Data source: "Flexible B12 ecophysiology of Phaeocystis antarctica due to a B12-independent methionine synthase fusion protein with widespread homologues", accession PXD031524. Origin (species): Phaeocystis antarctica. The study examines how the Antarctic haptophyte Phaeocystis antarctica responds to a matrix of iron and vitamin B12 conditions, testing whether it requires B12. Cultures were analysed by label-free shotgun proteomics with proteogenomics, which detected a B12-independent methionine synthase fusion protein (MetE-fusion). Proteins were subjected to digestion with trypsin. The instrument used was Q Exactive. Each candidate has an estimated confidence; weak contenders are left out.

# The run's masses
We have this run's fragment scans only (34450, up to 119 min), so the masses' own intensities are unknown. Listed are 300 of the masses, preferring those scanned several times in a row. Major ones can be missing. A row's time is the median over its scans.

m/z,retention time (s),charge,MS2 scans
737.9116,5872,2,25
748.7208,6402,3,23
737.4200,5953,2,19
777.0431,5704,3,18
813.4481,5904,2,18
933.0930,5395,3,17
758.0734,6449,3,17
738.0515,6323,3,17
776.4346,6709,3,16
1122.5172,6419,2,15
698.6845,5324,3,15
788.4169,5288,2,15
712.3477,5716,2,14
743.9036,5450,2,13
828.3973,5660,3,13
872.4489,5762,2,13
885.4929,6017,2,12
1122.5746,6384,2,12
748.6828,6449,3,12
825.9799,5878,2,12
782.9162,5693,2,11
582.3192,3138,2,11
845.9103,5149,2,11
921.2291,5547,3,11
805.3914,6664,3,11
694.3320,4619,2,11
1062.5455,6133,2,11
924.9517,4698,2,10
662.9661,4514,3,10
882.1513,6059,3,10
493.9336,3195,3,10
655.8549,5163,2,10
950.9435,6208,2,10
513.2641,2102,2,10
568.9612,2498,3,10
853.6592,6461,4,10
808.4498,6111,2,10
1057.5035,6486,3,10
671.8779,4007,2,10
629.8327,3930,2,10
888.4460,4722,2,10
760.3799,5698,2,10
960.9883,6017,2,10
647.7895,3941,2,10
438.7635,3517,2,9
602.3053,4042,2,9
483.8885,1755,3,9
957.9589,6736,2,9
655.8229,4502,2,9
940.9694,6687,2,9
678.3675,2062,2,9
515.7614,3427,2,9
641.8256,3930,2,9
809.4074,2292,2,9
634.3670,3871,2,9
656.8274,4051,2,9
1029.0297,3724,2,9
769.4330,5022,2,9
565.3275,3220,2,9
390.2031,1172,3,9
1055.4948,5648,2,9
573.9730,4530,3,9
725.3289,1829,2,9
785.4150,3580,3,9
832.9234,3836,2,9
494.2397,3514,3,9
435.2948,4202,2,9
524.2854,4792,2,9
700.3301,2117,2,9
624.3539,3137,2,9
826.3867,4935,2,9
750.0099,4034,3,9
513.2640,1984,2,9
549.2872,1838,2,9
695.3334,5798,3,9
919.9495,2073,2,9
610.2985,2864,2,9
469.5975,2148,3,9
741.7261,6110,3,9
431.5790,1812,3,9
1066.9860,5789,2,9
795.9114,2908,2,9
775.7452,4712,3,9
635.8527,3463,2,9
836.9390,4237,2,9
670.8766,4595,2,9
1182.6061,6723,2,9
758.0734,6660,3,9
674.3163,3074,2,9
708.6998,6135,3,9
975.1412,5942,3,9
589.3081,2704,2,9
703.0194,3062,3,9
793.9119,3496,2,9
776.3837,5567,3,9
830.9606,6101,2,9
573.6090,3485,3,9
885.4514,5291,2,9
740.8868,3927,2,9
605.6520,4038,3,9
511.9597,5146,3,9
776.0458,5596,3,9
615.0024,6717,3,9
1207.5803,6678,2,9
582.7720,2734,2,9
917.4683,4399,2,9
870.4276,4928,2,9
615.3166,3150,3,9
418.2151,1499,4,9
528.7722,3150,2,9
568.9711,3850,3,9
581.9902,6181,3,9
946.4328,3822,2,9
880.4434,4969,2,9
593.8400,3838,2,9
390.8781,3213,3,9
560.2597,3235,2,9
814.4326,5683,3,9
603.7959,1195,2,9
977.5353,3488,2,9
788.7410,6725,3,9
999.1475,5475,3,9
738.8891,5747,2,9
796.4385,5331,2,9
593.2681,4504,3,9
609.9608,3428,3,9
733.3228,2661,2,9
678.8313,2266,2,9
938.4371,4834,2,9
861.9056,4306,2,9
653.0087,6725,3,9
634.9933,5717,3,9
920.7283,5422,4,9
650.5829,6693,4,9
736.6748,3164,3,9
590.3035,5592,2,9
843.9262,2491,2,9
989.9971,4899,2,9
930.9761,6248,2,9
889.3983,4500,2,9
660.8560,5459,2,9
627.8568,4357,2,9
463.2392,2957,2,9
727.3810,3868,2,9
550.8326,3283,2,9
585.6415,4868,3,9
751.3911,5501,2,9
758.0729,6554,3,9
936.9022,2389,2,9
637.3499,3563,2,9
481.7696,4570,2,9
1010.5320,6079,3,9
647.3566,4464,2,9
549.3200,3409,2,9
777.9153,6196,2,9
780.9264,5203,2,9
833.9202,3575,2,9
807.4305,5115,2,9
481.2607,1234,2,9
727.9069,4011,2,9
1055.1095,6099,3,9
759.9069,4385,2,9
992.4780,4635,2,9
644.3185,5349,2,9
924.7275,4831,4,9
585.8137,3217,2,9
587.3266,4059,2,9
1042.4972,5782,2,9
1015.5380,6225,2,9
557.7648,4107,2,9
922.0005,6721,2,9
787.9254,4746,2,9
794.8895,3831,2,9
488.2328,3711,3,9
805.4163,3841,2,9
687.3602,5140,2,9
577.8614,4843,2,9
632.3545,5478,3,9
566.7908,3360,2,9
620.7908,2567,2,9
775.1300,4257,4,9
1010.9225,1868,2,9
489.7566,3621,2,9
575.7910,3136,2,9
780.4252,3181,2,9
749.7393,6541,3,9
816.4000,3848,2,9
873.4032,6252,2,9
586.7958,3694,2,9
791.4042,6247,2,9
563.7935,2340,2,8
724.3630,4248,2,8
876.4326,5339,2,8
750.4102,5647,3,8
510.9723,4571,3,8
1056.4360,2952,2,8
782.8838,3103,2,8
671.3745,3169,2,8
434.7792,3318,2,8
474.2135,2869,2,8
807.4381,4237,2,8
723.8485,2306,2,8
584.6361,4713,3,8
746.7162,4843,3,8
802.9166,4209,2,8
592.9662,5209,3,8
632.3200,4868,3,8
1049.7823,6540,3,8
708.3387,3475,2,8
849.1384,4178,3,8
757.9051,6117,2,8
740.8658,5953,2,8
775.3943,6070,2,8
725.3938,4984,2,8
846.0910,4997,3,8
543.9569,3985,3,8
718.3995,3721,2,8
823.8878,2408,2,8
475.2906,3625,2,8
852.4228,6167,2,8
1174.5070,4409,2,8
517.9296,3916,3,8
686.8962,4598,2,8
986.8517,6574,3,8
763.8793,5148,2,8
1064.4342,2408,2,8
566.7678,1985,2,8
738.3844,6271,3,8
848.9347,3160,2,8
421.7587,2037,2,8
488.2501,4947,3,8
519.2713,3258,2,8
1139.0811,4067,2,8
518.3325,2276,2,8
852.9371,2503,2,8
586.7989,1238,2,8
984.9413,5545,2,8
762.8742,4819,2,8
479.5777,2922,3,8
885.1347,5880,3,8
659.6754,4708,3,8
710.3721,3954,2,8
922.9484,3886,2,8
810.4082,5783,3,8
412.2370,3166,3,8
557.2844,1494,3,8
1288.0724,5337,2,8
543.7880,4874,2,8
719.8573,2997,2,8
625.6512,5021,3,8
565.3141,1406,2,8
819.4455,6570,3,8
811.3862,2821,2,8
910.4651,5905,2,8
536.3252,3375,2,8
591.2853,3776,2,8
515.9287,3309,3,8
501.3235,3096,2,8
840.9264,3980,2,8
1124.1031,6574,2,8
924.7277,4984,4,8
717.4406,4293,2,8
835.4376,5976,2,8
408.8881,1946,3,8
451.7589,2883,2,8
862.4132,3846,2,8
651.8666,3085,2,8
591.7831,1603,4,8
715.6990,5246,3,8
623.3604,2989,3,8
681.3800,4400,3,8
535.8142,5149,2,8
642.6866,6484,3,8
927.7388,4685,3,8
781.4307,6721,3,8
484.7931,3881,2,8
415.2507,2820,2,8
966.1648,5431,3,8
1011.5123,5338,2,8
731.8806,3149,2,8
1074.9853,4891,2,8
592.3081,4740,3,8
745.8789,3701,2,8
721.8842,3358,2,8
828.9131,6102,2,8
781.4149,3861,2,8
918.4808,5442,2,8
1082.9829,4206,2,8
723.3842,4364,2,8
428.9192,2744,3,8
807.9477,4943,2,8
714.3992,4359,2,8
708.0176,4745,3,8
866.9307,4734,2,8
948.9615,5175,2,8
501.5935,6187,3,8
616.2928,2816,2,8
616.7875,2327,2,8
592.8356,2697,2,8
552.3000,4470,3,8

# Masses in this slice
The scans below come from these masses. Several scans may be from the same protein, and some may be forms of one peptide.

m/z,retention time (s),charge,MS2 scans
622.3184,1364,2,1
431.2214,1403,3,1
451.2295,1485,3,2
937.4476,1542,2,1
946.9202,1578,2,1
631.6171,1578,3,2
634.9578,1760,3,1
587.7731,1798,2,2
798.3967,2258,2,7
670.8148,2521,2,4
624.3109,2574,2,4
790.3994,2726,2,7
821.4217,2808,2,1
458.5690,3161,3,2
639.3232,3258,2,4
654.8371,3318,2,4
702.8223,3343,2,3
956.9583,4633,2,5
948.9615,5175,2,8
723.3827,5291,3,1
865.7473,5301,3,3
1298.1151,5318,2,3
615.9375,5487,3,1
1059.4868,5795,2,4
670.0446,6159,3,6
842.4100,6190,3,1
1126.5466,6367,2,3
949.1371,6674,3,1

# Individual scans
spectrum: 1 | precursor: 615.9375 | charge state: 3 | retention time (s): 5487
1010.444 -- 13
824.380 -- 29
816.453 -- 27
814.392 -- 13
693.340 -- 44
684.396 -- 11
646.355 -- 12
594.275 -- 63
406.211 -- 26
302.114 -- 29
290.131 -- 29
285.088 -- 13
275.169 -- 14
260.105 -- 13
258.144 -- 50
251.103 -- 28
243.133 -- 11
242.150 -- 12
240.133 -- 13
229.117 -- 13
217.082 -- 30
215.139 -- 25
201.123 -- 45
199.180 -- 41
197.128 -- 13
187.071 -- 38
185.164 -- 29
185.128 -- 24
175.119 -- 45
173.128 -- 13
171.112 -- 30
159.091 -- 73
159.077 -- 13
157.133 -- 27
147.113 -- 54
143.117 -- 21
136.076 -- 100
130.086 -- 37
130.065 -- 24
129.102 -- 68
Sequence: WDYAQTAGEMVGMMQK, very high, 99%
Source protein: C2 domain-containing protein (PANT1444_LOCUS6956, A0A7S0HGU0)
What each peak is: imm(Y) (136.076); imm(W) (159.091); y1-H2O (129.102); y5 (594.275); y1 (147.113); y2-NH3 (258.144); y6 (693.340); int GE (187.071); y1-NH3 (130.086); b2 (302.114); y7 (824.380); y3 (406.211); y2 (275.169); y9 (1010.444); int GE-CO (159.077); int MQ (260.105)

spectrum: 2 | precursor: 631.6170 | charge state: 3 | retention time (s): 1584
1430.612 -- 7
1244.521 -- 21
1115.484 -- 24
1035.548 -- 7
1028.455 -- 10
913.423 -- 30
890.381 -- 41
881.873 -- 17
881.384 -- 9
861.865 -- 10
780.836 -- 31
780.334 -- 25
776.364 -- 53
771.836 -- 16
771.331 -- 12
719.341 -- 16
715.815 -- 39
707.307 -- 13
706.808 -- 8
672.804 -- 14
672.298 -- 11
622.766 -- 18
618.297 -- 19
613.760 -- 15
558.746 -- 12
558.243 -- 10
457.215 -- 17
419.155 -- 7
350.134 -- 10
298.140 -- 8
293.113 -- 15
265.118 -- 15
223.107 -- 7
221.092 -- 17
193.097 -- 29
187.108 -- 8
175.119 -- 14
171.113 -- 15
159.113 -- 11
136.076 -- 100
Sequence: IGYESVESDHGTGGNTNR, very high, 99%
Source protein: C2 domain-containing protein (PANT1444_LOCUS6956, A0A7S0HGU0)
What each peak is: imm(Y) (136.076); y8 (776.364); y17++ (890.381); y14++ (715.815); y15++ isotope (780.836); y9 (913.423); int GY-CO (193.097); y15++ (780.334); y11 (1115.484); y12 (1244.521); y6 (618.297); y12++ (622.766); int GY (221.092); y17-NH3++ (881.873); y9++ (457.215); y7 (719.341); y15-H2O++ isotope (771.836); b2 (171.113); y12-H2O++ (613.760); int YE-CO (265.118); int YE (293.113); y1 (175.119); y13++ isotope (672.804); y14-NH3++ (707.307); y11++ isotope (558.746); y15-H2O++ (771.331); y13++ (672.298); int SV-CO (159.113); y16++ (861.865); y11++ (558.243); y10 (1028.455); int GYE (350.134); y17-H2O++ (881.384); int SV (187.108); y14-H2O++ (706.808); y14 (1430.612)

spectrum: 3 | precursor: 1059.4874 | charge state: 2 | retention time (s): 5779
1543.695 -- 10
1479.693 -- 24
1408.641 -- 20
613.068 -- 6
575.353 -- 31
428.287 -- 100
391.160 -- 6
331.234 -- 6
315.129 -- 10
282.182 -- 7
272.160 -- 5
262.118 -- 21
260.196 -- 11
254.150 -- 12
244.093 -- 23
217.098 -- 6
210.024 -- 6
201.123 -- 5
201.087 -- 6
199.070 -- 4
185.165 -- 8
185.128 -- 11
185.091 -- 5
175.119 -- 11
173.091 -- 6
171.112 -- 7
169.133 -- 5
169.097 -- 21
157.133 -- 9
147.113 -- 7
Sequence: ALFNEAM[Oxidation]DDM[Oxidation]ELMFPAIK, low, 40% or ALFNEAMDDM[Oxidation]ELM[Oxidation]FPAIK, very low, 25% or ALFNEAM[Oxidation]DDMELM[Oxidation]FPAIK, very low, 25%
The peaks do not settle the modification site.
Source protein: C2 domain-containing protein (PANT1444_LOCUS6956, A0A7S0HGU0)
What each peak is (top candidate): y4 (428.287); y5 (575.353); y13-CH4SO (1479.693); int NE (244.093); int FN (262.118); int PA (169.097); y12-CH4SO (1408.641); y2 (260.196); b2 (185.128); y13 (1543.695); int NEA (315.129); a2 (157.133); int PAI (282.182); y1 (147.113); y3 (331.234); int FNE (391.160); int EA (201.087); int EA-CO (173.091)

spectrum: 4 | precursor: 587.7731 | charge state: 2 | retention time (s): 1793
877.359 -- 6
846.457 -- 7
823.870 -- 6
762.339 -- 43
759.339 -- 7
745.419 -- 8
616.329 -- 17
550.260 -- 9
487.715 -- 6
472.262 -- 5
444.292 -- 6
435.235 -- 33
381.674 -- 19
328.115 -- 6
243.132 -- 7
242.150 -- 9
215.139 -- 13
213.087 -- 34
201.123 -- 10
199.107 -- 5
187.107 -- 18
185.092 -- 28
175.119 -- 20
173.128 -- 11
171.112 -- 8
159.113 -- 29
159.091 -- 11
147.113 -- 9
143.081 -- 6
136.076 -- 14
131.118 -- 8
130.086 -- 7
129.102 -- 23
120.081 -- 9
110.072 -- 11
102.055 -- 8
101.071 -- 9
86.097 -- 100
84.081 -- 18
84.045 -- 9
Sequence: LSPDPDDPYR, very high, 99%
Source protein: UTP-monosaccharide-1-phosphate uridylyltransferase (PANT1444_LOCUS21792, A0A7S0I6A8)
What each peak is: imm(L/I) (86.097); y6 (762.339); int PD (213.087); y3 (435.235); int SP (185.092); y1 (175.119); y6++ (381.674); imm(Y) (136.076); a2 (173.128); b2 (201.123); y4 (550.260); int DPD (328.115); y8++ (487.715); y7 (877.359)

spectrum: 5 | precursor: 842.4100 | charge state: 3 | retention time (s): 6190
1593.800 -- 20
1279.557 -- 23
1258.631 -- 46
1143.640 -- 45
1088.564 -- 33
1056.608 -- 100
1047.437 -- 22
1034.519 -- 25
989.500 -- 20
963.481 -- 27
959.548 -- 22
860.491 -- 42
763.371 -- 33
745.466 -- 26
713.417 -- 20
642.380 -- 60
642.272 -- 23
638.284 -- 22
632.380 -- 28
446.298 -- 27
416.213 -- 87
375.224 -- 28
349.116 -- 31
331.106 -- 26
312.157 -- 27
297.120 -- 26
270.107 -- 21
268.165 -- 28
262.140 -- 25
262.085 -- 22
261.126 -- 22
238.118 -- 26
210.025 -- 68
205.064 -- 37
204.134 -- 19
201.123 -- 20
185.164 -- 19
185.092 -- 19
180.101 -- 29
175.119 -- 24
Sequence: LM[Oxidation]FETPGDVSGEVLATVTM[Oxidation]VPDGK, high, 90%
Source protein: C2 domain-containing protein (PANT1444_LOCUS6956, A0A7S0HGU0)
What each peak is: y4 (416.213); y7 (763.371); int VPD (312.157); y9 (963.481); y10 (1034.519); b12 (1279.557); b2 (261.126); b5 (638.284); int PGD (270.107); y2 (204.134)

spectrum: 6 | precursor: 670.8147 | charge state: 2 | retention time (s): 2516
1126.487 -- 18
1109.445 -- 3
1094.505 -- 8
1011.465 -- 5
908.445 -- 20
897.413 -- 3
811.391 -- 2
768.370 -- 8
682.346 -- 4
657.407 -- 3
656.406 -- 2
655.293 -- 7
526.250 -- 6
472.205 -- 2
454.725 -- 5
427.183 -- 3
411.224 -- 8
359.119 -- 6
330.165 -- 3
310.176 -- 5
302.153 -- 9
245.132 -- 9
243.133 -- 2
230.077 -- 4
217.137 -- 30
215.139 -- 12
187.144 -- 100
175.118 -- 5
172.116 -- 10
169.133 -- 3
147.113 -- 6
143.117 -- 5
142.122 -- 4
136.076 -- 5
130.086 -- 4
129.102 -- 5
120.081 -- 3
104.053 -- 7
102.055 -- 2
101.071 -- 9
Sequence: TIDNELEDTYK, very high, 99%
Source protein: C2 domain-containing protein (PANT1444_LOCUS6956, A0A7S0HGU0)
What each peak is: a2 (187.144); y9 (1126.487); b2 (215.139); y6 (768.370); y3 (411.224); y5 (655.293); y4 (526.250); int DNE (359.119); y1 (147.113); y2 (310.176); imm(Y) (136.076); y8 (1011.465); y1-H2O (129.102); int DN (230.077); y1-NH3 (130.086); b3 (330.165); y7 (897.413); b4-NH3 (427.183); int IDNE (472.205); int EL (243.133); imm(E) (102.055)

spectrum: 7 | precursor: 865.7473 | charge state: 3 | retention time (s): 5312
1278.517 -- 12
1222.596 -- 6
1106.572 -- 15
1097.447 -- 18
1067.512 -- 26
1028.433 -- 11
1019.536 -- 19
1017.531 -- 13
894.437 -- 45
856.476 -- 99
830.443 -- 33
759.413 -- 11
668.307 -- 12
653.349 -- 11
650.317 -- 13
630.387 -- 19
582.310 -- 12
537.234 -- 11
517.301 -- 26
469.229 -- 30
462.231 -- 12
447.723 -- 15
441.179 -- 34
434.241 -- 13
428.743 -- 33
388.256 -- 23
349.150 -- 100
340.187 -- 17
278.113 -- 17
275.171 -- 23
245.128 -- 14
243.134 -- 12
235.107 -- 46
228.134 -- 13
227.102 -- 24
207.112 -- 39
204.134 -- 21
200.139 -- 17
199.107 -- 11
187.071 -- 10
Sequence: AYNLPPMDLNGSTDSYPEIELAGK, very high, 99%
Source protein: C2 domain-containing protein (PANT1444_LOCUS6956, A0A7S0HGU0)
What each peak is: b3 (349.150); y8 (856.476); b2 (235.107); a2 (207.112); int PPMD (441.179); y8++ (428.743); int PEIE (469.229); y5 (517.301); y20++ (1067.512); int PE (227.102); y3 (275.171); y4 (388.256); y2 (204.134); y9 (1019.536); y6 (630.387); int NL-CO (200.139); int PEI (340.187); int YN (278.113); y10 (1106.572); a4 (434.241); int NL (228.134); b4 (462.231); int PEIEL (582.310); int PPMDLN (668.307); int EI (243.134); y7 (759.413); int PE-CO (199.107); int PEIELA (653.349)

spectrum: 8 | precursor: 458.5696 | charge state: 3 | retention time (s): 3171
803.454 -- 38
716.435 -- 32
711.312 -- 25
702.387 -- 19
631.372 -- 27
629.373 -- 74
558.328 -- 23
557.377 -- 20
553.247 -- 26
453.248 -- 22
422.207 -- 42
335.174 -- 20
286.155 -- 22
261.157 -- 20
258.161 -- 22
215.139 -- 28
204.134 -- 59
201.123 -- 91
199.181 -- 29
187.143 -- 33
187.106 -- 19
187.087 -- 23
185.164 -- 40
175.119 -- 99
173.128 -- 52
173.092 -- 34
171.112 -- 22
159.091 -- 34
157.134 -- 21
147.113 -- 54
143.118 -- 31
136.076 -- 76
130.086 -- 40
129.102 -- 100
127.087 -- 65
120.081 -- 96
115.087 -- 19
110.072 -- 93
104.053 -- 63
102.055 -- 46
Sequence: TLHTPLSAMSMGK, very high, 99%
Source protein: C2 domain-containing protein (PANT1444_LOCUS6956, A0A7S0HGU0)
What each peak is: y1-H2O (129.102); imm(H) (110.072); imm(M) (104.053); y2 (204.134); y1 (147.113); y4 (422.207); y1-NH3 (130.086); a2 (187.143); b2 (215.139); y5 (553.247); y7 (711.312); b4 (453.248); y3 (335.174); y2-NH3 (187.106)

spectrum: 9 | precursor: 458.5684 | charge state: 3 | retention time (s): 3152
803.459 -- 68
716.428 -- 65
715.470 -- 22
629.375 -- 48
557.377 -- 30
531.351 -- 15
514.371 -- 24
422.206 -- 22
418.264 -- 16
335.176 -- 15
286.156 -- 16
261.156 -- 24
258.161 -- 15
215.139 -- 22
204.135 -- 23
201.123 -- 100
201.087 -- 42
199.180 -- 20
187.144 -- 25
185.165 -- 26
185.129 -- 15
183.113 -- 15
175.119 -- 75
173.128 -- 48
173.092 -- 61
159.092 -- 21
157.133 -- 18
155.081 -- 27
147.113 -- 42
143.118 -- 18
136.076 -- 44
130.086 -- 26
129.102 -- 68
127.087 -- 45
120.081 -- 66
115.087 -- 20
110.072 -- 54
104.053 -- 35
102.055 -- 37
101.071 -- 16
Same precursor as scan 8 and at about the same time. The peaks in common include scan 8's b2, y1, y2, y3 and y4.
Sequence: TLHTPLSAMSMGK, high, 90%
Source protein: C2 domain-containing protein (PANT1444_LOCUS6956, A0A7S0HGU0)
What each peak is: y1-H2O (129.102); imm(H) (110.072); y1 (147.113); imm(M) (104.053); y1-NH3 (130.086); a2 (187.144); y2 (204.135); b2 (215.139); y4 (422.206); y3 (335.176)

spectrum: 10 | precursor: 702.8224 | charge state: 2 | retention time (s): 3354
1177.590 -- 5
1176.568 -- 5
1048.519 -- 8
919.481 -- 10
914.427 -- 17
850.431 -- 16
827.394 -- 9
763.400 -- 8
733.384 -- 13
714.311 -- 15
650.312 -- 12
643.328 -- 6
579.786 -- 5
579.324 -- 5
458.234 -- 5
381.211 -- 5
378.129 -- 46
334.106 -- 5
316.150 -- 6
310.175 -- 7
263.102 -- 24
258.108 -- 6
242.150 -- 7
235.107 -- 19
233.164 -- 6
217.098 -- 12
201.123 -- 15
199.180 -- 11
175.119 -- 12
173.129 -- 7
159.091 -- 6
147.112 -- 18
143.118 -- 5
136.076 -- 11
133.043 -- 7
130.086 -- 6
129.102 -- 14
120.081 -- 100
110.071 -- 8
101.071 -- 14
Sequence: FDDLSLGEM[Oxidation]AYK, very high, 99%
Source protein: C2 domain-containing protein (PANT1444_LOCUS6956, A0A7S0HGU0)
What each peak is: imm(F) (120.081); b3 (378.129); b2 (263.102); a2 (235.107); y1 (147.112); y8 (914.427); y8-CH4SO (850.431); y6 (714.311); int LS (201.123); y1-H2O (129.102); y6-CH4SO (650.312); imm(Y) (136.076); y7 (827.394); y7-CH4SO (763.400); y2 (310.175); int LS-CO (173.129); int DLS (316.150); y1-NH3 (130.086); int GEM[Oxidation] (334.106); y3 (381.211)

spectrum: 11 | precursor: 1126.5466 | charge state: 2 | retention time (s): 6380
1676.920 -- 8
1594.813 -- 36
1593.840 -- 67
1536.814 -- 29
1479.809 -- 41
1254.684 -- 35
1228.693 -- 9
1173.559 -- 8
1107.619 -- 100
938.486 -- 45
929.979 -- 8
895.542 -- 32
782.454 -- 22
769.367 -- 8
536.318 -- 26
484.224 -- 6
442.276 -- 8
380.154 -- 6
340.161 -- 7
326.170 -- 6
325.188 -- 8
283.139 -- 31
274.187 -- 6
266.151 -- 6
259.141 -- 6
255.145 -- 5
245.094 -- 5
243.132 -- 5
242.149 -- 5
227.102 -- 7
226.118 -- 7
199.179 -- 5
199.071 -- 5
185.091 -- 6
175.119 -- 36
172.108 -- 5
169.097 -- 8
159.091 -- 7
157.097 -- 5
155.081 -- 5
Sequence: EC[Carbamidomethyl]SPGQGGPQFPDIFVYVVR, very high, 99%
Source protein: C2 domain-containing protein (PANT1444_LOCUS6956, A0A7S0HGU0)
What each peak is: y9 (1107.619); y14 (1593.840); y17++ (938.486); y12 (1479.809); y1 (175.119); y10 (1254.684); y7 (895.542); int PGQ (283.139); y13 (1536.814); y4 (536.318); y6 (782.454); y17-NH3++ (929.979); int PQ (226.118); int PGQG (340.161); int SP (185.091); y2 (274.187); int PDI (326.170); int PG (155.081); int SP-CO (157.097)

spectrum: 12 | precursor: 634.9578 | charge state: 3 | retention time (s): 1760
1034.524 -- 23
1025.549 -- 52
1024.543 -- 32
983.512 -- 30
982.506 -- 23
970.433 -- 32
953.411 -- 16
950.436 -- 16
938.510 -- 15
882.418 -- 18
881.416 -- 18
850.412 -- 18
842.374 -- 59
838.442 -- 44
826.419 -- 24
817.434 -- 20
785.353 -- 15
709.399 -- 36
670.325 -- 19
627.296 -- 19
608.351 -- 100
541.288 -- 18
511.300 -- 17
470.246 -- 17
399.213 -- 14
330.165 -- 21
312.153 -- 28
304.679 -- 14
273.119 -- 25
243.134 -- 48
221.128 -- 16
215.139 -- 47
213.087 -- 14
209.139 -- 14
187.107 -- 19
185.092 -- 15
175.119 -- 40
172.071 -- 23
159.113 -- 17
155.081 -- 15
Sequence: QATFDSPSVQGDEAASHR, very high, 99%
Source protein: PCI domain-containing protein (PANT1444_LOCUS13796, A0A7S0EX62)
What each peak is: y8 (842.374); y1 (175.119); y9 (970.433); y12++ (627.296); y6 (670.325); y5 (541.288); y4 (470.246); y9-NH3 (953.411); y7 (785.353); y3 (399.213)

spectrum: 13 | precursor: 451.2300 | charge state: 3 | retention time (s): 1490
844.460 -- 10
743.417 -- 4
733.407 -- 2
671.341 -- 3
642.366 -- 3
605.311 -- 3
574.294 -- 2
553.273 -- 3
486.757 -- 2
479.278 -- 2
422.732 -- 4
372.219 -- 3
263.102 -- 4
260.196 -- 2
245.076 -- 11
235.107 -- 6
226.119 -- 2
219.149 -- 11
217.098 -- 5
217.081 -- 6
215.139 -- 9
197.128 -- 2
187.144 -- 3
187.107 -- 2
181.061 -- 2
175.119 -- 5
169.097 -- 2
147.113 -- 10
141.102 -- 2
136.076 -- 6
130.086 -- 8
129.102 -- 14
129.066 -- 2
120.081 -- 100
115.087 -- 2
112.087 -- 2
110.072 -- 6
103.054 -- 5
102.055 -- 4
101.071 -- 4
Sequence: FVDEQKDETLK, very high, 99%
Source protein: PCI domain-containing protein (PANT1444_LOCUS13796, A0A7S0EX62)
What each peak is: imm(F) (120.081); y1-H2O (129.102); a2 (219.149); int DE (245.076); y1 (147.113); int TL (215.139); y1-NH3 (130.086); int DE-CO (217.081); imm(E) (102.055); imm(Q) (101.071); int TL-CO (187.144); y9++ (553.273); y5 (605.311); int TL-H2O (197.128); y8-H2O++ (486.757); y2 (260.196); y6 (733.407)

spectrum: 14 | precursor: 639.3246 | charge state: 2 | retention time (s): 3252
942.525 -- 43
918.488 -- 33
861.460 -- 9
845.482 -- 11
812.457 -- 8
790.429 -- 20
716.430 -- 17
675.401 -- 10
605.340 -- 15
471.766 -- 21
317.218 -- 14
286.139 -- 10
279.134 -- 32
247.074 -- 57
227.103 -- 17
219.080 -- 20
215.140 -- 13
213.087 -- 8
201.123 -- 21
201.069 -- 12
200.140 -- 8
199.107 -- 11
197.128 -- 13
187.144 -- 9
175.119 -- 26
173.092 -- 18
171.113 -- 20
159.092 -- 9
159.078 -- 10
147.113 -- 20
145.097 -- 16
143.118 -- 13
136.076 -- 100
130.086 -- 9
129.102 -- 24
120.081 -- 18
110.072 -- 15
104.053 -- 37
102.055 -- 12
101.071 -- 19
Sequence: MDLGADATSVGLK, very high, 99%
Source protein: PCI domain-containing protein (PANT1444_LOCUS13796, A0A7S0EX62)
What each peak is: b2 (247.074); imm(M) (104.053); y10 (918.488); y1-H2O (129.102); y8 (790.429); a2 (219.080); y1 (147.113); y3 (317.218); int DLG (286.139); y7 (675.401); y1-NH3 (130.086); y9 (861.460)

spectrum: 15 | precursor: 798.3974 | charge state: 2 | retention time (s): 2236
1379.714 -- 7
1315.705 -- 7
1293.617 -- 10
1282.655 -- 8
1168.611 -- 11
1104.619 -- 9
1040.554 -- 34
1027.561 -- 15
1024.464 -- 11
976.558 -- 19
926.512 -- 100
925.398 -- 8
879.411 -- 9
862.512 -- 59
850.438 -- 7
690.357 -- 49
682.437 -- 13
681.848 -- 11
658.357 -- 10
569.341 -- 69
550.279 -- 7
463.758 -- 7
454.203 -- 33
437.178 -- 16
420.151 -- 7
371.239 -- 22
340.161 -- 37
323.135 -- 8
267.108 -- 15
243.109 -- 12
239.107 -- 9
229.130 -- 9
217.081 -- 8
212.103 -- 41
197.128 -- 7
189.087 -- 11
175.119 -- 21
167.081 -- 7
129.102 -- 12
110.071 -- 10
Sequence: SEPNQNPM[Oxidation]LPTPVR, very high, 99%
Source protein: C2 domain-containing protein (PANT1444_LOCUS6956, A0A7S0HGU0)
What each peak is: y8 (926.512); y5 (569.341); y8-CH4SO (862.512); y12++ (690.357); int PN (212.103); int PNQ (340.161); y9 (1040.554); int PNQN (454.203); y3 (371.239); y1 (175.119); y9-CH4SO (976.558); int NQ (243.109); y10 (1168.611); a2 (189.087); y12-NH3++ (681.848); y12-CH4SO++ (658.357); y10-CH4SO (1104.619); y11 (1282.655); b2 (217.081); y12 (1379.714); y8++ (463.758); int PV (197.128); y12-CH4SO (1315.705)

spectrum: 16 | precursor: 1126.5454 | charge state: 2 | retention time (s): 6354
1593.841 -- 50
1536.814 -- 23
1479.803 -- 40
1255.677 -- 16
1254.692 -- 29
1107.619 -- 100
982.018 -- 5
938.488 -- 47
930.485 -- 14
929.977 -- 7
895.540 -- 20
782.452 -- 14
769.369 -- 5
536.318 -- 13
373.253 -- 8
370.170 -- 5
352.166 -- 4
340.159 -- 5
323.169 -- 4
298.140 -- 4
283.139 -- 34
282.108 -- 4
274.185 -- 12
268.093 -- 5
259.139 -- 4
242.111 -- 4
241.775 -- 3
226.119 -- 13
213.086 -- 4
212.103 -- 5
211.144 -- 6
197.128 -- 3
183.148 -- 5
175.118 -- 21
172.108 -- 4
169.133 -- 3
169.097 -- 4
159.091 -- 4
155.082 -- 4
The same precursor as scan 11 and at about the same time. The peaks in common include scan 11's y6, y7, y9, y10, y12, y13, y14 and y17++.
Sequence: EC[Carbamidomethyl]SPGQGGPQFPDIFVYVVR, very high, 99%
Source protein: C2 domain-containing protein (PANT1444_LOCUS6956, A0A7S0HGU0)
What each peak is: y9 (1107.619); y14 (1593.841); y17++ (938.488); y12 (1479.803); int PGQ (283.139); y10 (1254.692); y13 (1536.814); y1 (175.118); y7 (895.540); y17-NH3++ isotope (930.485); y6 (782.452); int PQ (226.119); y4 (536.318); y2 (274.185); y3 (373.253); y17-NH3++ (929.977); y18++ (982.018); int GGP (212.103); int PGQG (340.159); int SPGQ (370.170); int PD (213.086); int PG (155.082); int SPG (242.111)

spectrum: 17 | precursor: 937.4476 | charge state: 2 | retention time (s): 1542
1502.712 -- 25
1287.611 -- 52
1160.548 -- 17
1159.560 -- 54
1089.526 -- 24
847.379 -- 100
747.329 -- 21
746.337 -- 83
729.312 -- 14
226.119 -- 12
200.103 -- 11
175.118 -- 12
Sequence: ATAQSQGAAQITPSEEER, high, 90%
Source protein: RRM domain-containing protein (PANT1444_LOCUS46, A0A7S0DUF5)
What each peak is: y7 (847.379); y6 (746.337); y10 (1159.560); y12 (1287.611); y14 (1502.712); y6-NH3 (729.312); b3-H2O (226.119); y1 (175.118); int AQ (200.103)

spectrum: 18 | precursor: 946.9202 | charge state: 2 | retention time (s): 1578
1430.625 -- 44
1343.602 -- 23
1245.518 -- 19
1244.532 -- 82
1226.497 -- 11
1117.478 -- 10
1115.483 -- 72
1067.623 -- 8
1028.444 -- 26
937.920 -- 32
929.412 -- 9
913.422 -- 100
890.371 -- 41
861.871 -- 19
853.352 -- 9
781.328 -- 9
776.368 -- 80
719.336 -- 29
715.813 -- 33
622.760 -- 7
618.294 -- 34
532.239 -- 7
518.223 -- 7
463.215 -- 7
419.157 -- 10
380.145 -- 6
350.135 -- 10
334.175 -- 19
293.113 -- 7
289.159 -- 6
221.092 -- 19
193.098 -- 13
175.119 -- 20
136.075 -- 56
The same neutral mass as scan 2, at another charge and at about the same time. Recurring here: that scan's y10, y11, y12, y12++, y14, y14++, y16++ and y17++.
Sequence: IGYESVESDHGTGGNTNR, very high, 99%
Source protein: C2 domain-containing protein (PANT1444_LOCUS6956, A0A7S0HGU0)
What each peak is: y9 (913.422); y12 (1244.532); y8 (776.368); y11 (1115.483); imm(Y) (136.075); y14 (1430.625); y17++ (890.371); y6 (618.294); y14++ (715.813); precursor-H2O++ (937.920); y7 (719.336); y10 (1028.444); y13 (1343.602); y1 (175.119); y16++ (861.871); int GY (221.092); b3 (334.175); int GY-CO (193.098); y12-H2O (1226.497); int GYE (350.135); b10 (1117.478); y16-NH3++ (853.352); y12++ (622.760); int YE (293.113); b4 (463.215); b5-H2O (532.239); int YES (380.145); y2 (289.159)

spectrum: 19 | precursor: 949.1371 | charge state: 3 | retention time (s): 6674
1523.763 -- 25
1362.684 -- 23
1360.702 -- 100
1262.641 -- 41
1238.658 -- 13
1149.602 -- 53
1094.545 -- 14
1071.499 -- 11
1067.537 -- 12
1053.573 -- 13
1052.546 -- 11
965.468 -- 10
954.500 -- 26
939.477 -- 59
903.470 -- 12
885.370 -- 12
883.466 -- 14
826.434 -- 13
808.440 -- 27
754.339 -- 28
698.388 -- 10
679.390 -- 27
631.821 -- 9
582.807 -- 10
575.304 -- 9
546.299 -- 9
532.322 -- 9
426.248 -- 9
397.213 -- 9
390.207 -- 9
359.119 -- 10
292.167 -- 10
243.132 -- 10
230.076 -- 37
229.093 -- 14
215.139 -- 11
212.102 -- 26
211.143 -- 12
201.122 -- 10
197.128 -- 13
Sequence: TIDNELEDTYKYPNPIMEFPLFR, high, 90%
Source protein: C2 domain-containing protein (PANT1444_LOCUS6956, A0A7S0HGU0)
What each peak is: y11 (1360.702); y7 (939.477); y9 (1149.602); int DN (230.076); y6 (808.440); y5 (679.390); int PN (212.102); y12 (1523.763); y13++ (826.434); b2-H2O (197.128); int PI (211.143); y8 (1052.546); b2 (215.139); int DNE (359.119); int EL (243.132); int YK (292.167); y9++ (575.304); y4 (532.322)

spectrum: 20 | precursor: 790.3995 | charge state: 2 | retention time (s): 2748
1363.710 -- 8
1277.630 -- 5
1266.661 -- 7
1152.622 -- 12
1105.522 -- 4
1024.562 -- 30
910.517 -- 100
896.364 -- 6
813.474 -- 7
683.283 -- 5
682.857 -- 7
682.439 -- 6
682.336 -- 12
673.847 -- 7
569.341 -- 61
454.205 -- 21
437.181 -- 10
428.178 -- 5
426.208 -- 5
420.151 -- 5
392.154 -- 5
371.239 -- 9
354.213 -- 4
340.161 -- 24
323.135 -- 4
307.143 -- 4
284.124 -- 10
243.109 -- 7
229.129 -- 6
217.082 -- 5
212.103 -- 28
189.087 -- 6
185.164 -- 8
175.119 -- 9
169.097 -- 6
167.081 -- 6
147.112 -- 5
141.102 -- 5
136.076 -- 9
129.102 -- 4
Compared with scan 15, this peptide measures about 16.00 Da lighter. Recurring here: that scan's b2, y1, y3 and y5. Shifted by that mass: scan 15's y8 to 910.517, y9 to 1024.562, y10 to 1152.622, y11 to 1266.661, y12 to 1363.710.
Sequence: SEPNQNPMLPTPVR, very high, 99%
Source protein: C2 domain-containing protein (PANT1444_LOCUS6956, A0A7S0HGU0)
What each peak is: y8 (910.517); y5 (569.341); y9 (1024.562); int PN (212.103); int PNQ (340.161); int PNQN (454.205); y10 (1152.622); y1 (175.119); y3 (371.239); y12 (1363.710); y12-NH3++ (673.847); int NQ (243.109); y11 (1266.661); a2 (189.087); b4 (428.178); b2 (217.082); y3-NH3 (354.213)

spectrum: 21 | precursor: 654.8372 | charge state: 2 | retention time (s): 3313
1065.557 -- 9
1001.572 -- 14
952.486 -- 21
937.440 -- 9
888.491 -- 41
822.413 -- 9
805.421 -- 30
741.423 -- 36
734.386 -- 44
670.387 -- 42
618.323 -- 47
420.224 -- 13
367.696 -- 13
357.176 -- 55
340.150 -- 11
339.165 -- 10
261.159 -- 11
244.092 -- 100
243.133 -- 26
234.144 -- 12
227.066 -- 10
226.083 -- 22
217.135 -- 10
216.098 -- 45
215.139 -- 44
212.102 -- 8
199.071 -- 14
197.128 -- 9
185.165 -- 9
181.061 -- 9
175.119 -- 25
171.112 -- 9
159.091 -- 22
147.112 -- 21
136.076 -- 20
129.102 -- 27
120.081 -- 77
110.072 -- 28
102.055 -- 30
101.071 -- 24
Sequence: NELFAPTM[Oxidation]TLR, very high, 99%
Source protein: C2 domain-containing protein (PANT1444_LOCUS6956, A0A7S0HGU0)
What each peak is: b2 (244.092); imm(F) (120.081); b3 (357.176); a2 (216.098); y6 (734.386); int TL (215.139); y6-CH4SO (670.387); y8-CH4SO (888.491); y7-CH4SO (741.423); imm(E) (102.055); y7 (805.421); int EL (243.133); y1 (175.119); b2-H2O (226.083); y8 (952.486); y9-CH4SO (1001.572); y6++ (367.696); int LF (261.159); b3-NH3 (340.150); b3-H2O (339.165); b2-NH3 (227.066); int TL-H2O (197.128)

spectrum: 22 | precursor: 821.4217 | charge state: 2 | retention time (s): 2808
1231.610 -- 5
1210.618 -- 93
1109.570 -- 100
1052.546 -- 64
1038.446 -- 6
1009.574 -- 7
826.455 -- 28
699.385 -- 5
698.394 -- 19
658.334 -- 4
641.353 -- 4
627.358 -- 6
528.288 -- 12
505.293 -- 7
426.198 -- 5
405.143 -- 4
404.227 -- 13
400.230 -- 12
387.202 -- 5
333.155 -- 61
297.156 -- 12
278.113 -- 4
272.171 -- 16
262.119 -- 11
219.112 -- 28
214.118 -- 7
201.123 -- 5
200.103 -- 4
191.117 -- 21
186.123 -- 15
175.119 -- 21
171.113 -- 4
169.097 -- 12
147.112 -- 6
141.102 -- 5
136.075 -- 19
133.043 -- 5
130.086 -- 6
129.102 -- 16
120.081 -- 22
Sequence: AFNVTGPEGAAVQGAPR, very high, 99%
Source protein: CSD domain-containing protein (PANT1444_LOCUS17702, A0A7S0HXI1)
What each peak is: y12 (1109.570); y13 (1210.618); y11 (1052.546); b3 (333.155); b2 (219.112); y9 (826.455); imm(F) (120.081); y1 (175.119); a2 (191.117); y7 (698.394); y2 (272.171); int NV-CO (186.123); y5 (528.288); int AP (169.097); y4 (400.230); int FN (262.119); int NV (214.118); y6 (627.358); int AP-CO (141.102); int VT (201.123); int PEGAA (426.198); int AV (171.113); int GAA (200.103)

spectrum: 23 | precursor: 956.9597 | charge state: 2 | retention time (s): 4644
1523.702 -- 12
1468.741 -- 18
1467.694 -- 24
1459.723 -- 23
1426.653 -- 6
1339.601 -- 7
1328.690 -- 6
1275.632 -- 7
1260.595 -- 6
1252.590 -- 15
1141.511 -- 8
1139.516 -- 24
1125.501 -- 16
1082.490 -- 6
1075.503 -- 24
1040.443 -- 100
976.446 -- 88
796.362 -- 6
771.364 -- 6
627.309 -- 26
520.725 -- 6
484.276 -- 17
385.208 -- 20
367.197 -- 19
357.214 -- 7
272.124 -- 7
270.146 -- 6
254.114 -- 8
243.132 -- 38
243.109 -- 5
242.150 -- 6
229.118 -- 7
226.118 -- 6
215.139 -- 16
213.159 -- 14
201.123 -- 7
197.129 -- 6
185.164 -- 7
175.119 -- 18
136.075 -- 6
Sequence: LEFPSSIVPM[Oxidation]YQNTDR, very high, 99%
Source protein: C2 domain-containing protein (PANT1444_LOCUS6956, A0A7S0HGU0)
What each peak is: y8 (1040.443); y8-CH4SO (976.446); b2 (243.132); y9 (1139.516); int PSSI (385.208); y1 (175.119); int PSSIV (484.276); a2 (215.139); y10 (1252.590); y13 (1523.702); int PSS-H2O (254.114); y11-CH4SO (1275.632); int PSS (272.124); y6 (796.362); y8++ (520.725); imm(Y) (136.075); y12 (1426.653)

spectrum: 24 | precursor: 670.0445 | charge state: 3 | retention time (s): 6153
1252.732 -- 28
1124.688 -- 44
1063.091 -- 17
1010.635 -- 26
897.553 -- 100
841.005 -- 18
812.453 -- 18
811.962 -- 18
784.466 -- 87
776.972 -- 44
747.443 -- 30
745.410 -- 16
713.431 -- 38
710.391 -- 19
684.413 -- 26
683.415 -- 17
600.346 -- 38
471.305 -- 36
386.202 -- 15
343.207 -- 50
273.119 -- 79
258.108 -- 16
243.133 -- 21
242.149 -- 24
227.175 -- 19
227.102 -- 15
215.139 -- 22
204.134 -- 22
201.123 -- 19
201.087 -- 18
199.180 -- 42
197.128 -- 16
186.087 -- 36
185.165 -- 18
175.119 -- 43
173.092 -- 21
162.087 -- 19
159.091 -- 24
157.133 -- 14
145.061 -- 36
Sequence: SGQLEGALQNLLALEKPAR, very high, 99%
Source protein: PCI domain-containing protein (PANT1444_LOCUS13796, A0A7S0EX62)
What each peak is: y8 (897.553); y7 (784.466); b3 (273.119); y3 (343.207); y10 (1124.688); y1 (175.119); int LL-CO (199.180); y6 (713.431); y5 (600.346); y4 (471.305); b2 (145.061); int GQ (186.087); y14++ (747.443); y11 (1252.732); y9 (1010.635); int QL (242.149); int LE-CO (215.139); int LE (243.133); int LL (227.175); y15++ (811.962); y12++ (683.415); int EGA (258.108); b4 (386.202)

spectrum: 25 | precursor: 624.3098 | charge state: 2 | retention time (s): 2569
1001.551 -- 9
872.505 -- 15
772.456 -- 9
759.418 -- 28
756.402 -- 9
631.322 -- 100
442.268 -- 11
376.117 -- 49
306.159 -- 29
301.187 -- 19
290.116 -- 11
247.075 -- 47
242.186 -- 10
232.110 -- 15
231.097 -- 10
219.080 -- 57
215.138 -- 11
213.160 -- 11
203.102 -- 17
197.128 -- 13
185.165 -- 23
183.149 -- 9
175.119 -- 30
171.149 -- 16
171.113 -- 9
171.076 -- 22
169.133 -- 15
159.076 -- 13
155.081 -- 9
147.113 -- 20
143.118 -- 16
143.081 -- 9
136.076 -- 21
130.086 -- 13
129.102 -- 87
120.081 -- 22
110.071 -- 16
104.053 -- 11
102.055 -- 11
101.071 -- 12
Sequence: DMQ[Deamidated]LKPVEMR, very high, 99%
Source protein: C2 domain-containing protein (PANT1444_LOCUS6956, A0A7S0HGU0)
What each peak is: y5 (631.322); a2 (219.080); b3 (376.117); b2 (247.075); y1 (175.119); y2 (306.159); y6 (759.418); y7 (872.505); int PV-CO (169.133); int PV (197.128); imm(M) (104.053); imm(E) (102.055); int LK (242.186); y8 (1001.551)

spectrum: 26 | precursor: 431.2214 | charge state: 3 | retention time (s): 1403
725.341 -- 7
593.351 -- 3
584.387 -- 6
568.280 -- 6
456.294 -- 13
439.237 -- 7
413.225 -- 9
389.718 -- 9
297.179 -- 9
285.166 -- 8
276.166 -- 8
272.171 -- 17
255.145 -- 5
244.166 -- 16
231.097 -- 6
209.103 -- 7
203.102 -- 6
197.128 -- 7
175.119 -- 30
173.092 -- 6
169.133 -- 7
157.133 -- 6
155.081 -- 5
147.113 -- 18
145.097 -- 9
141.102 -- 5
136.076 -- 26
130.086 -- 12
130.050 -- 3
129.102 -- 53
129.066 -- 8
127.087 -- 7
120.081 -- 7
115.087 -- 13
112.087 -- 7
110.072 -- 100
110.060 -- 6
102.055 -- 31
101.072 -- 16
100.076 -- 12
Sequence: KLM[Oxidation]LETM[Oxidation]HTR, high, 90%
Source protein: PCI domain-containing protein (PANT1444_LOCUS13796, A0A7S0EX62)
What each peak is: imm(H) (110.072); imm(E) (102.055); y1 (175.119); y3 (413.225); y2 (276.166); imm(R-NH3) (112.087)

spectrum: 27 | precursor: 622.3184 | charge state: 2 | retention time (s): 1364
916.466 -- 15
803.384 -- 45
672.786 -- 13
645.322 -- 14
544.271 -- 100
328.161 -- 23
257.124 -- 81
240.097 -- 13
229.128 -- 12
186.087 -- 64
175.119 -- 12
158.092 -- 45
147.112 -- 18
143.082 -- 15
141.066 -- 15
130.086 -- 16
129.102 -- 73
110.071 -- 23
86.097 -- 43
Sequence: NAAALSATPGNEK, very high, 99%
Source protein: C2 domain-containing protein (PANT1444_LOCUS6956, A0A7S0HGU0)
What each peak is: y5 (544.271); b3 (257.124); y1-H2O (129.102); b2 (186.087); y8 (803.384); a2 (158.092); imm(L/I) (86.097); b4 (328.161); y1 (147.112); y1-NH3 (130.086); y9 (916.466); int AA (143.082); y6 (645.322); b3-NH3 (240.097); a3 (229.128)

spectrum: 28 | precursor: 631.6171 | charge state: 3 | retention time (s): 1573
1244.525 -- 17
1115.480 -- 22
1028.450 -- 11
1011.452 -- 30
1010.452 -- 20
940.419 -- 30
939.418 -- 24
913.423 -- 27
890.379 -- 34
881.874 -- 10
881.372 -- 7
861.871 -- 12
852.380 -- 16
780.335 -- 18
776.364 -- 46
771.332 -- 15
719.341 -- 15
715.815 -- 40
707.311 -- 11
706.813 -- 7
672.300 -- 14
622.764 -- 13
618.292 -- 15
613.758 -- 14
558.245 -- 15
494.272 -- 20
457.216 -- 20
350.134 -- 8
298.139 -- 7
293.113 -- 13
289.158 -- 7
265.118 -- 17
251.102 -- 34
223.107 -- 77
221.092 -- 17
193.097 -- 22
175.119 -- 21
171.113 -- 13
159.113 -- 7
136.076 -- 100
The same precursor as scan 2 and at about the same time. The peaks in common include that scan's y11++, y12, y12++, y13++, y14++, y15++, y16++ and y17++.
Sequence: IGYESVESDHGTGGNTNR, very high, 99%
Source protein: C2 domain-containing protein (PANT1444_LOCUS6956, A0A7S0HGU0)
What each peak is: imm(Y) (136.076); y8 (776.364); y14++ (715.815); y17++ (890.379); y9 (913.423); y11 (1115.480); int GY-CO (193.097); y1 (175.119); y9++ (457.216); y15++ (780.335); int YE-CO (265.118); int GY (221.092); y12 (1244.525); y15-H2O++ (771.332); y7 (719.341); y11++ (558.245); y6 (618.292); y13++ (672.300); y12-H2O++ (613.758); int YE (293.113); y12++ (622.764); b2 (171.113); y16++ (861.871); y14-H2O++ isotope (707.311); y10 (1028.450); y17-NH3++ (881.874); int GYE (350.134); y2 (289.158); y14-H2O++ (706.813); y17-H2O++ (881.372)

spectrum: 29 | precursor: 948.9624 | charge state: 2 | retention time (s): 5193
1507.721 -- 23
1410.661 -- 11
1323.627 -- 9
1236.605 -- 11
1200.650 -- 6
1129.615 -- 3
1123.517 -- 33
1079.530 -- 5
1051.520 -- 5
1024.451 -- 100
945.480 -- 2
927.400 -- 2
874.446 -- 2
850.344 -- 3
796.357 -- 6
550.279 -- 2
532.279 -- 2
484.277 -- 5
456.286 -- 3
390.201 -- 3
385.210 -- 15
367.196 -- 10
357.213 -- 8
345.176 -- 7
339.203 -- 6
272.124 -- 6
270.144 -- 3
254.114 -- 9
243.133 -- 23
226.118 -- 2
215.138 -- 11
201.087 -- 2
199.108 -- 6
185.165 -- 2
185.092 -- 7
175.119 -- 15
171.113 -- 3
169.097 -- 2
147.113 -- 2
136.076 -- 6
Against scan 23, the neutral mass is about 15.99 Da lighter. Recurring here: scan 23's b2, y1 and y6. Shifted by that mass: that scan's y8 to 1024.451, y9 to 1123.517, y10 to 1236.605, y12 to 1410.661, y13 to 1507.721.
Sequence: LEFPSSIVPMYQNTDR, very high, 99%
Source protein: C2 domain-containing protein (PANT1444_LOCUS6956, A0A7S0HGU0)
What each peak is: y8 (1024.451); y9 (1123.517); b2 (243.133); y13 (1507.721); y1 (175.119); int PSSI (385.210); y12 (1410.661); a2 (215.138); y10 (1236.605); y11 (1323.627); int PSS-H2O (254.114); int PS (185.092); imm(Y) (136.076); int PSS (272.124); y6 (796.357); int PSSIV (484.277); b3 (390.201); y7 (927.400)

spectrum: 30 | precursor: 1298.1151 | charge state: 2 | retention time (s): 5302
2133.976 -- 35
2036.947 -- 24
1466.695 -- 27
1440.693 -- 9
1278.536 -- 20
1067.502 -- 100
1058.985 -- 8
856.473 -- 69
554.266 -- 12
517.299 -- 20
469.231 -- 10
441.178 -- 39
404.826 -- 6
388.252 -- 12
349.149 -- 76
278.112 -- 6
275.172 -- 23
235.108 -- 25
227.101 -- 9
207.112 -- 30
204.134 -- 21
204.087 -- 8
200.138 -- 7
Same neutral mass as scan 7, at another charge and at about the same time. Recurring here: that scan's b2, b3, y2, y3, y4, y5, y8 and y20++.
Sequence: AYNLPPMDLNGSTDSYPEIELAGK, high, 90%
Source protein: C2 domain-containing protein (PANT1444_LOCUS6956, A0A7S0HGU0)
What each peak is: y20++ (1067.502); b3 (349.149); y8 (856.473); int PPMD (441.178); y20 (2133.976); a2 (207.112); y14 (1466.695); b2 (235.108); y19 (2036.947); y3 (275.172); y2 (204.134); y5 (517.299); y4 (388.252); int PPMDL (554.266); int PEIE (469.231); int PE (227.101); y20-NH3++ (1058.985); int YN (278.112)

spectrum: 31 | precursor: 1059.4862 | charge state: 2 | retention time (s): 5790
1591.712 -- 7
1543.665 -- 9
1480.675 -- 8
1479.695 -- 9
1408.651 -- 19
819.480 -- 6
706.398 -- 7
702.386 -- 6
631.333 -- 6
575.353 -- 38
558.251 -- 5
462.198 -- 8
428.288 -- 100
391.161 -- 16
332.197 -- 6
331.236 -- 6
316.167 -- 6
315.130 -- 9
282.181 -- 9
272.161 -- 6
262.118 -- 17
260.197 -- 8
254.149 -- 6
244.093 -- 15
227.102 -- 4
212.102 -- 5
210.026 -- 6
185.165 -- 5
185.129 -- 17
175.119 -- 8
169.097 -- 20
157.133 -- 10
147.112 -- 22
Sequence: ALFNEAM[Oxidation]DDM[Oxidation]ELMFPAIK, very high, 99%
Source protein: C2 domain-containing protein (PANT1444_LOCUS6956, A0A7S0HGU0)
What each peak is: y4 (428.288); y5 (575.353); y1 (147.112); int PA (169.097); y12-CH4SO (1408.651); b2 (185.129); int FN (262.118); int FNE (391.161); int NE (244.093); a2 (157.133); int NEA (315.130); y13-CH4SO (1479.695); int PAI (282.181); int FNEA (462.198); y2 (260.197); y6 (706.398); y3 (331.236); int FPA (316.167); y7 (819.480); b3 (332.197); b5-NH3 (558.251)

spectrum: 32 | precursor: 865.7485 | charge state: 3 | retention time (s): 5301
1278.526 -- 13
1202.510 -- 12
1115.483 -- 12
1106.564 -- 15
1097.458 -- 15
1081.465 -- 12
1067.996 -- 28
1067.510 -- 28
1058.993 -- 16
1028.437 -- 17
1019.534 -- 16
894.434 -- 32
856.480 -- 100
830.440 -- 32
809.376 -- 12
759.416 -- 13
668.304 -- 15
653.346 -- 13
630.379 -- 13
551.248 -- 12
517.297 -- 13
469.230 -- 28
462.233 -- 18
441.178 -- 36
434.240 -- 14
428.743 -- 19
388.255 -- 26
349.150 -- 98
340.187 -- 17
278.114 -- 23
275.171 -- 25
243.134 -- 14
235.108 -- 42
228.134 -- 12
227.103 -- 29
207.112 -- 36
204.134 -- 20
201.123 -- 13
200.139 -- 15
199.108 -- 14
The same precursor as scan 7 and at about the same time. Recurring here: scan 7's y5, y6, y7, y8, y8++, y9, y10 and y20++.
Sequence: AYNLPPMDLNGSTDSYPEIELAGK, very high, 99%
Source protein: C2 domain-containing protein (PANT1444_LOCUS6956, A0A7S0HGU0)
What each peak is: y8 (856.480); b3 (349.150); b2 (235.108); int PPMD (441.178); a2 (207.112); int PE (227.103); int PEIE (469.230); y20++ (1067.510); y4 (388.255); y3 (275.171); int YN (278.114); y2 (204.134); y8++ (428.743); b4 (462.233); int PEI (340.187); y9 (1019.534); y20-NH3++ (1058.993); int NL-CO (200.139); y10 (1106.564); int PPMDLN (668.304); int PE-CO (199.108); a4 (434.240); int EI (243.134); y7 (759.416); y5 (517.297); y6 (630.379); int PEIELA (653.346); int NL (228.134)

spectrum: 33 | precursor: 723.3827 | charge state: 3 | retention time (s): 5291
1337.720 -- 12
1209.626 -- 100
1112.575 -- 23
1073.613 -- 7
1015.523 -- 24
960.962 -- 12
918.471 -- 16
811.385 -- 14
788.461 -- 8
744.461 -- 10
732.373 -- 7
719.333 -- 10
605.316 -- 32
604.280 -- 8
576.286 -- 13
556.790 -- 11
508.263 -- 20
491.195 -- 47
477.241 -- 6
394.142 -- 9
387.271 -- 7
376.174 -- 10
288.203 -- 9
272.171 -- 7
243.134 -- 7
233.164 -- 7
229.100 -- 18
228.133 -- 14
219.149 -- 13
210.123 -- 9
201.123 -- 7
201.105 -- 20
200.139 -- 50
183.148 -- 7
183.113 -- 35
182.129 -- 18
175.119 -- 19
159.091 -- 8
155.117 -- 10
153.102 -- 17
Sequence: QVPMFDIKPPPPEQFELR, high, 90%
Source protein: C2 domain-containing protein (PANT1444_LOCUS6956, A0A7S0HGU0)
What each peak is: y10 (1209.626); a2 (200.139); int PMFD (491.195); y10++ (605.316); y8 (1015.523); y9 (1112.575); int PM-CO (201.105); y8++ (508.263); y1 (175.119); int PM (229.100); y7 (918.471); b2 (228.133); y11 (1337.720); y9++ (556.790); b2-H2O (210.123); int MFD (394.142); y2 (288.203); int PMFDI (604.280); int EL (243.134); int PMFDIK (732.373)

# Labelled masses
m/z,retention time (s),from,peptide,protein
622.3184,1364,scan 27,NAAALSATPGNEK,C2 domain-containing protein (A0A7S0HGU0)
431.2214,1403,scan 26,KLM[Oxidation]LETM[Oxidation]HTR,PCI domain-containing protein (A0A7S0EX62)
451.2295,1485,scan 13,FVDEQKDETLK,PCI domain-containing protein (A0A7S0EX62)
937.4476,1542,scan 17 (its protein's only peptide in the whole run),ATAQSQGAAQITPSEEER,RRM domain-containing protein (A0A7S0DUF5) (rests on one peptide)
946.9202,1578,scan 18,IGYESVESDHGTGGNTNR,C2 domain-containing protein (A0A7S0HGU0)
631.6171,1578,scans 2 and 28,IGYESVESDHGTGGNTNR,C2 domain-containing protein (A0A7S0HGU0)
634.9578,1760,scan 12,QATFDSPSVQGDEAASHR,PCI domain-containing protein (A0A7S0EX62)
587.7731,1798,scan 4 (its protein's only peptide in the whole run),LSPDPDDPYR,UTP-monosaccharide-1-phosphate uridylyltransferase (A0A7S0I6A8) (rests on one peptide)
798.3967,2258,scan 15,SEPNQNPM[Oxidation]LPTPVR,C2 domain-containing protein (A0A7S0HGU0)
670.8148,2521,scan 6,TIDNELEDTYK,C2 domain-containing protein (A0A7S0HGU0)
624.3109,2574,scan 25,DMQ[Deamidated]LKPVEMR,C2 domain-containing protein (A0A7S0HGU0)
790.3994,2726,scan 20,SEPNQNPMLPTPVR,C2 domain-containing protein (A0A7S0HGU0)
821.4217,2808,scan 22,AFNVTGPEGAAVQGAPR,CSD domain-containing protein (A0A7S0HXI1)
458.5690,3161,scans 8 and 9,TLHTPLSAMSMGK,C2 domain-containing protein (A0A7S0HGU0)
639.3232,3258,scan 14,MDLGADATSVGLK,PCI domain-containing protein (A0A7S0EX62)
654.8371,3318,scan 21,NELFAPTM[Oxidation]TLR,C2 domain-containing protein (A0A7S0HGU0)
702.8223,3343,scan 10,FDDLSLGEM[Oxidation]AYK,C2 domain-containing protein (A0A7S0HGU0)
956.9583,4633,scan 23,LEFPSSIVPM[Oxidation]YQNTDR,C2 domain-containing protein (A0A7S0HGU0)
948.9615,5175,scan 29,LEFPSSIVPMYQNTDR,C2 domain-containing protein (A0A7S0HGU0)
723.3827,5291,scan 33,QVPMFDIKPPPPEQFELR,C2 domain-containing protein (A0A7S0HGU0)
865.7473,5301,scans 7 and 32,AYNLPPMDLNGSTDSYPEIELAGK,C2 domain-containing protein (A0A7S0HGU0)
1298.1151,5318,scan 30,AYNLPPMDLNGSTDSYPEIELAGK,C2 domain-containing protein (A0A7S0HGU0)
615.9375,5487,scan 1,WDYAQTAGEMVGMMQK,C2 domain-containing protein (A0A7S0HGU0)
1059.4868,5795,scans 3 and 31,ALFNEAM[Oxidation]DDM[Oxidation]ELMFPAIK,C2 domain-containing protein (A0A7S0HGU0)
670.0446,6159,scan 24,SGQLEGALQNLLALEKPAR,PCI domain-containing protein (A0A7S0EX62)
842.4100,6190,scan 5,LM[Oxidation]FETPGDVSGEVLATVTM[Oxidation]VPDGK,C2 domain-containing protein (A0A7S0HGU0)
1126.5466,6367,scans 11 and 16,EC[Carbamidomethyl]SPGQGGPQFPDIFVYVVR,C2 domain-containing protein (A0A7S0HGU0)
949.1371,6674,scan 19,TIDNELEDTYKYPNPIMEFPLFR,C2 domain-containing protein (A0A7S0HGU0)

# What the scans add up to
- Scans 1, 2, 3, 5, 6, 7, 8, 9, 10, 11, 15, 16, 18, 19, 20, 21, 23, 25, 27, 28, 29, 30, 31, 32 and 33: 16 peptides of C2 domain-containing protein (PANT1444_LOCUS6956, A0A7S0HGU0). These scans cover residues 80-95, 439-450, 508-545, 736-759, 853-863, 966-988, 1041-1064, 1131-1153, 1168-1185, 1214-1247, 1265-1277 and 1407-1420 of its 1449 residues.
- Scans 12, 13, 14, 24 and 26: 5 peptides of PCI domain-containing protein (PANT1444_LOCUS13796, A0A7S0EX62). These scans cover residues 24-36, 62-80, 136-146, 273-290 and 365-374 of its 473 residues.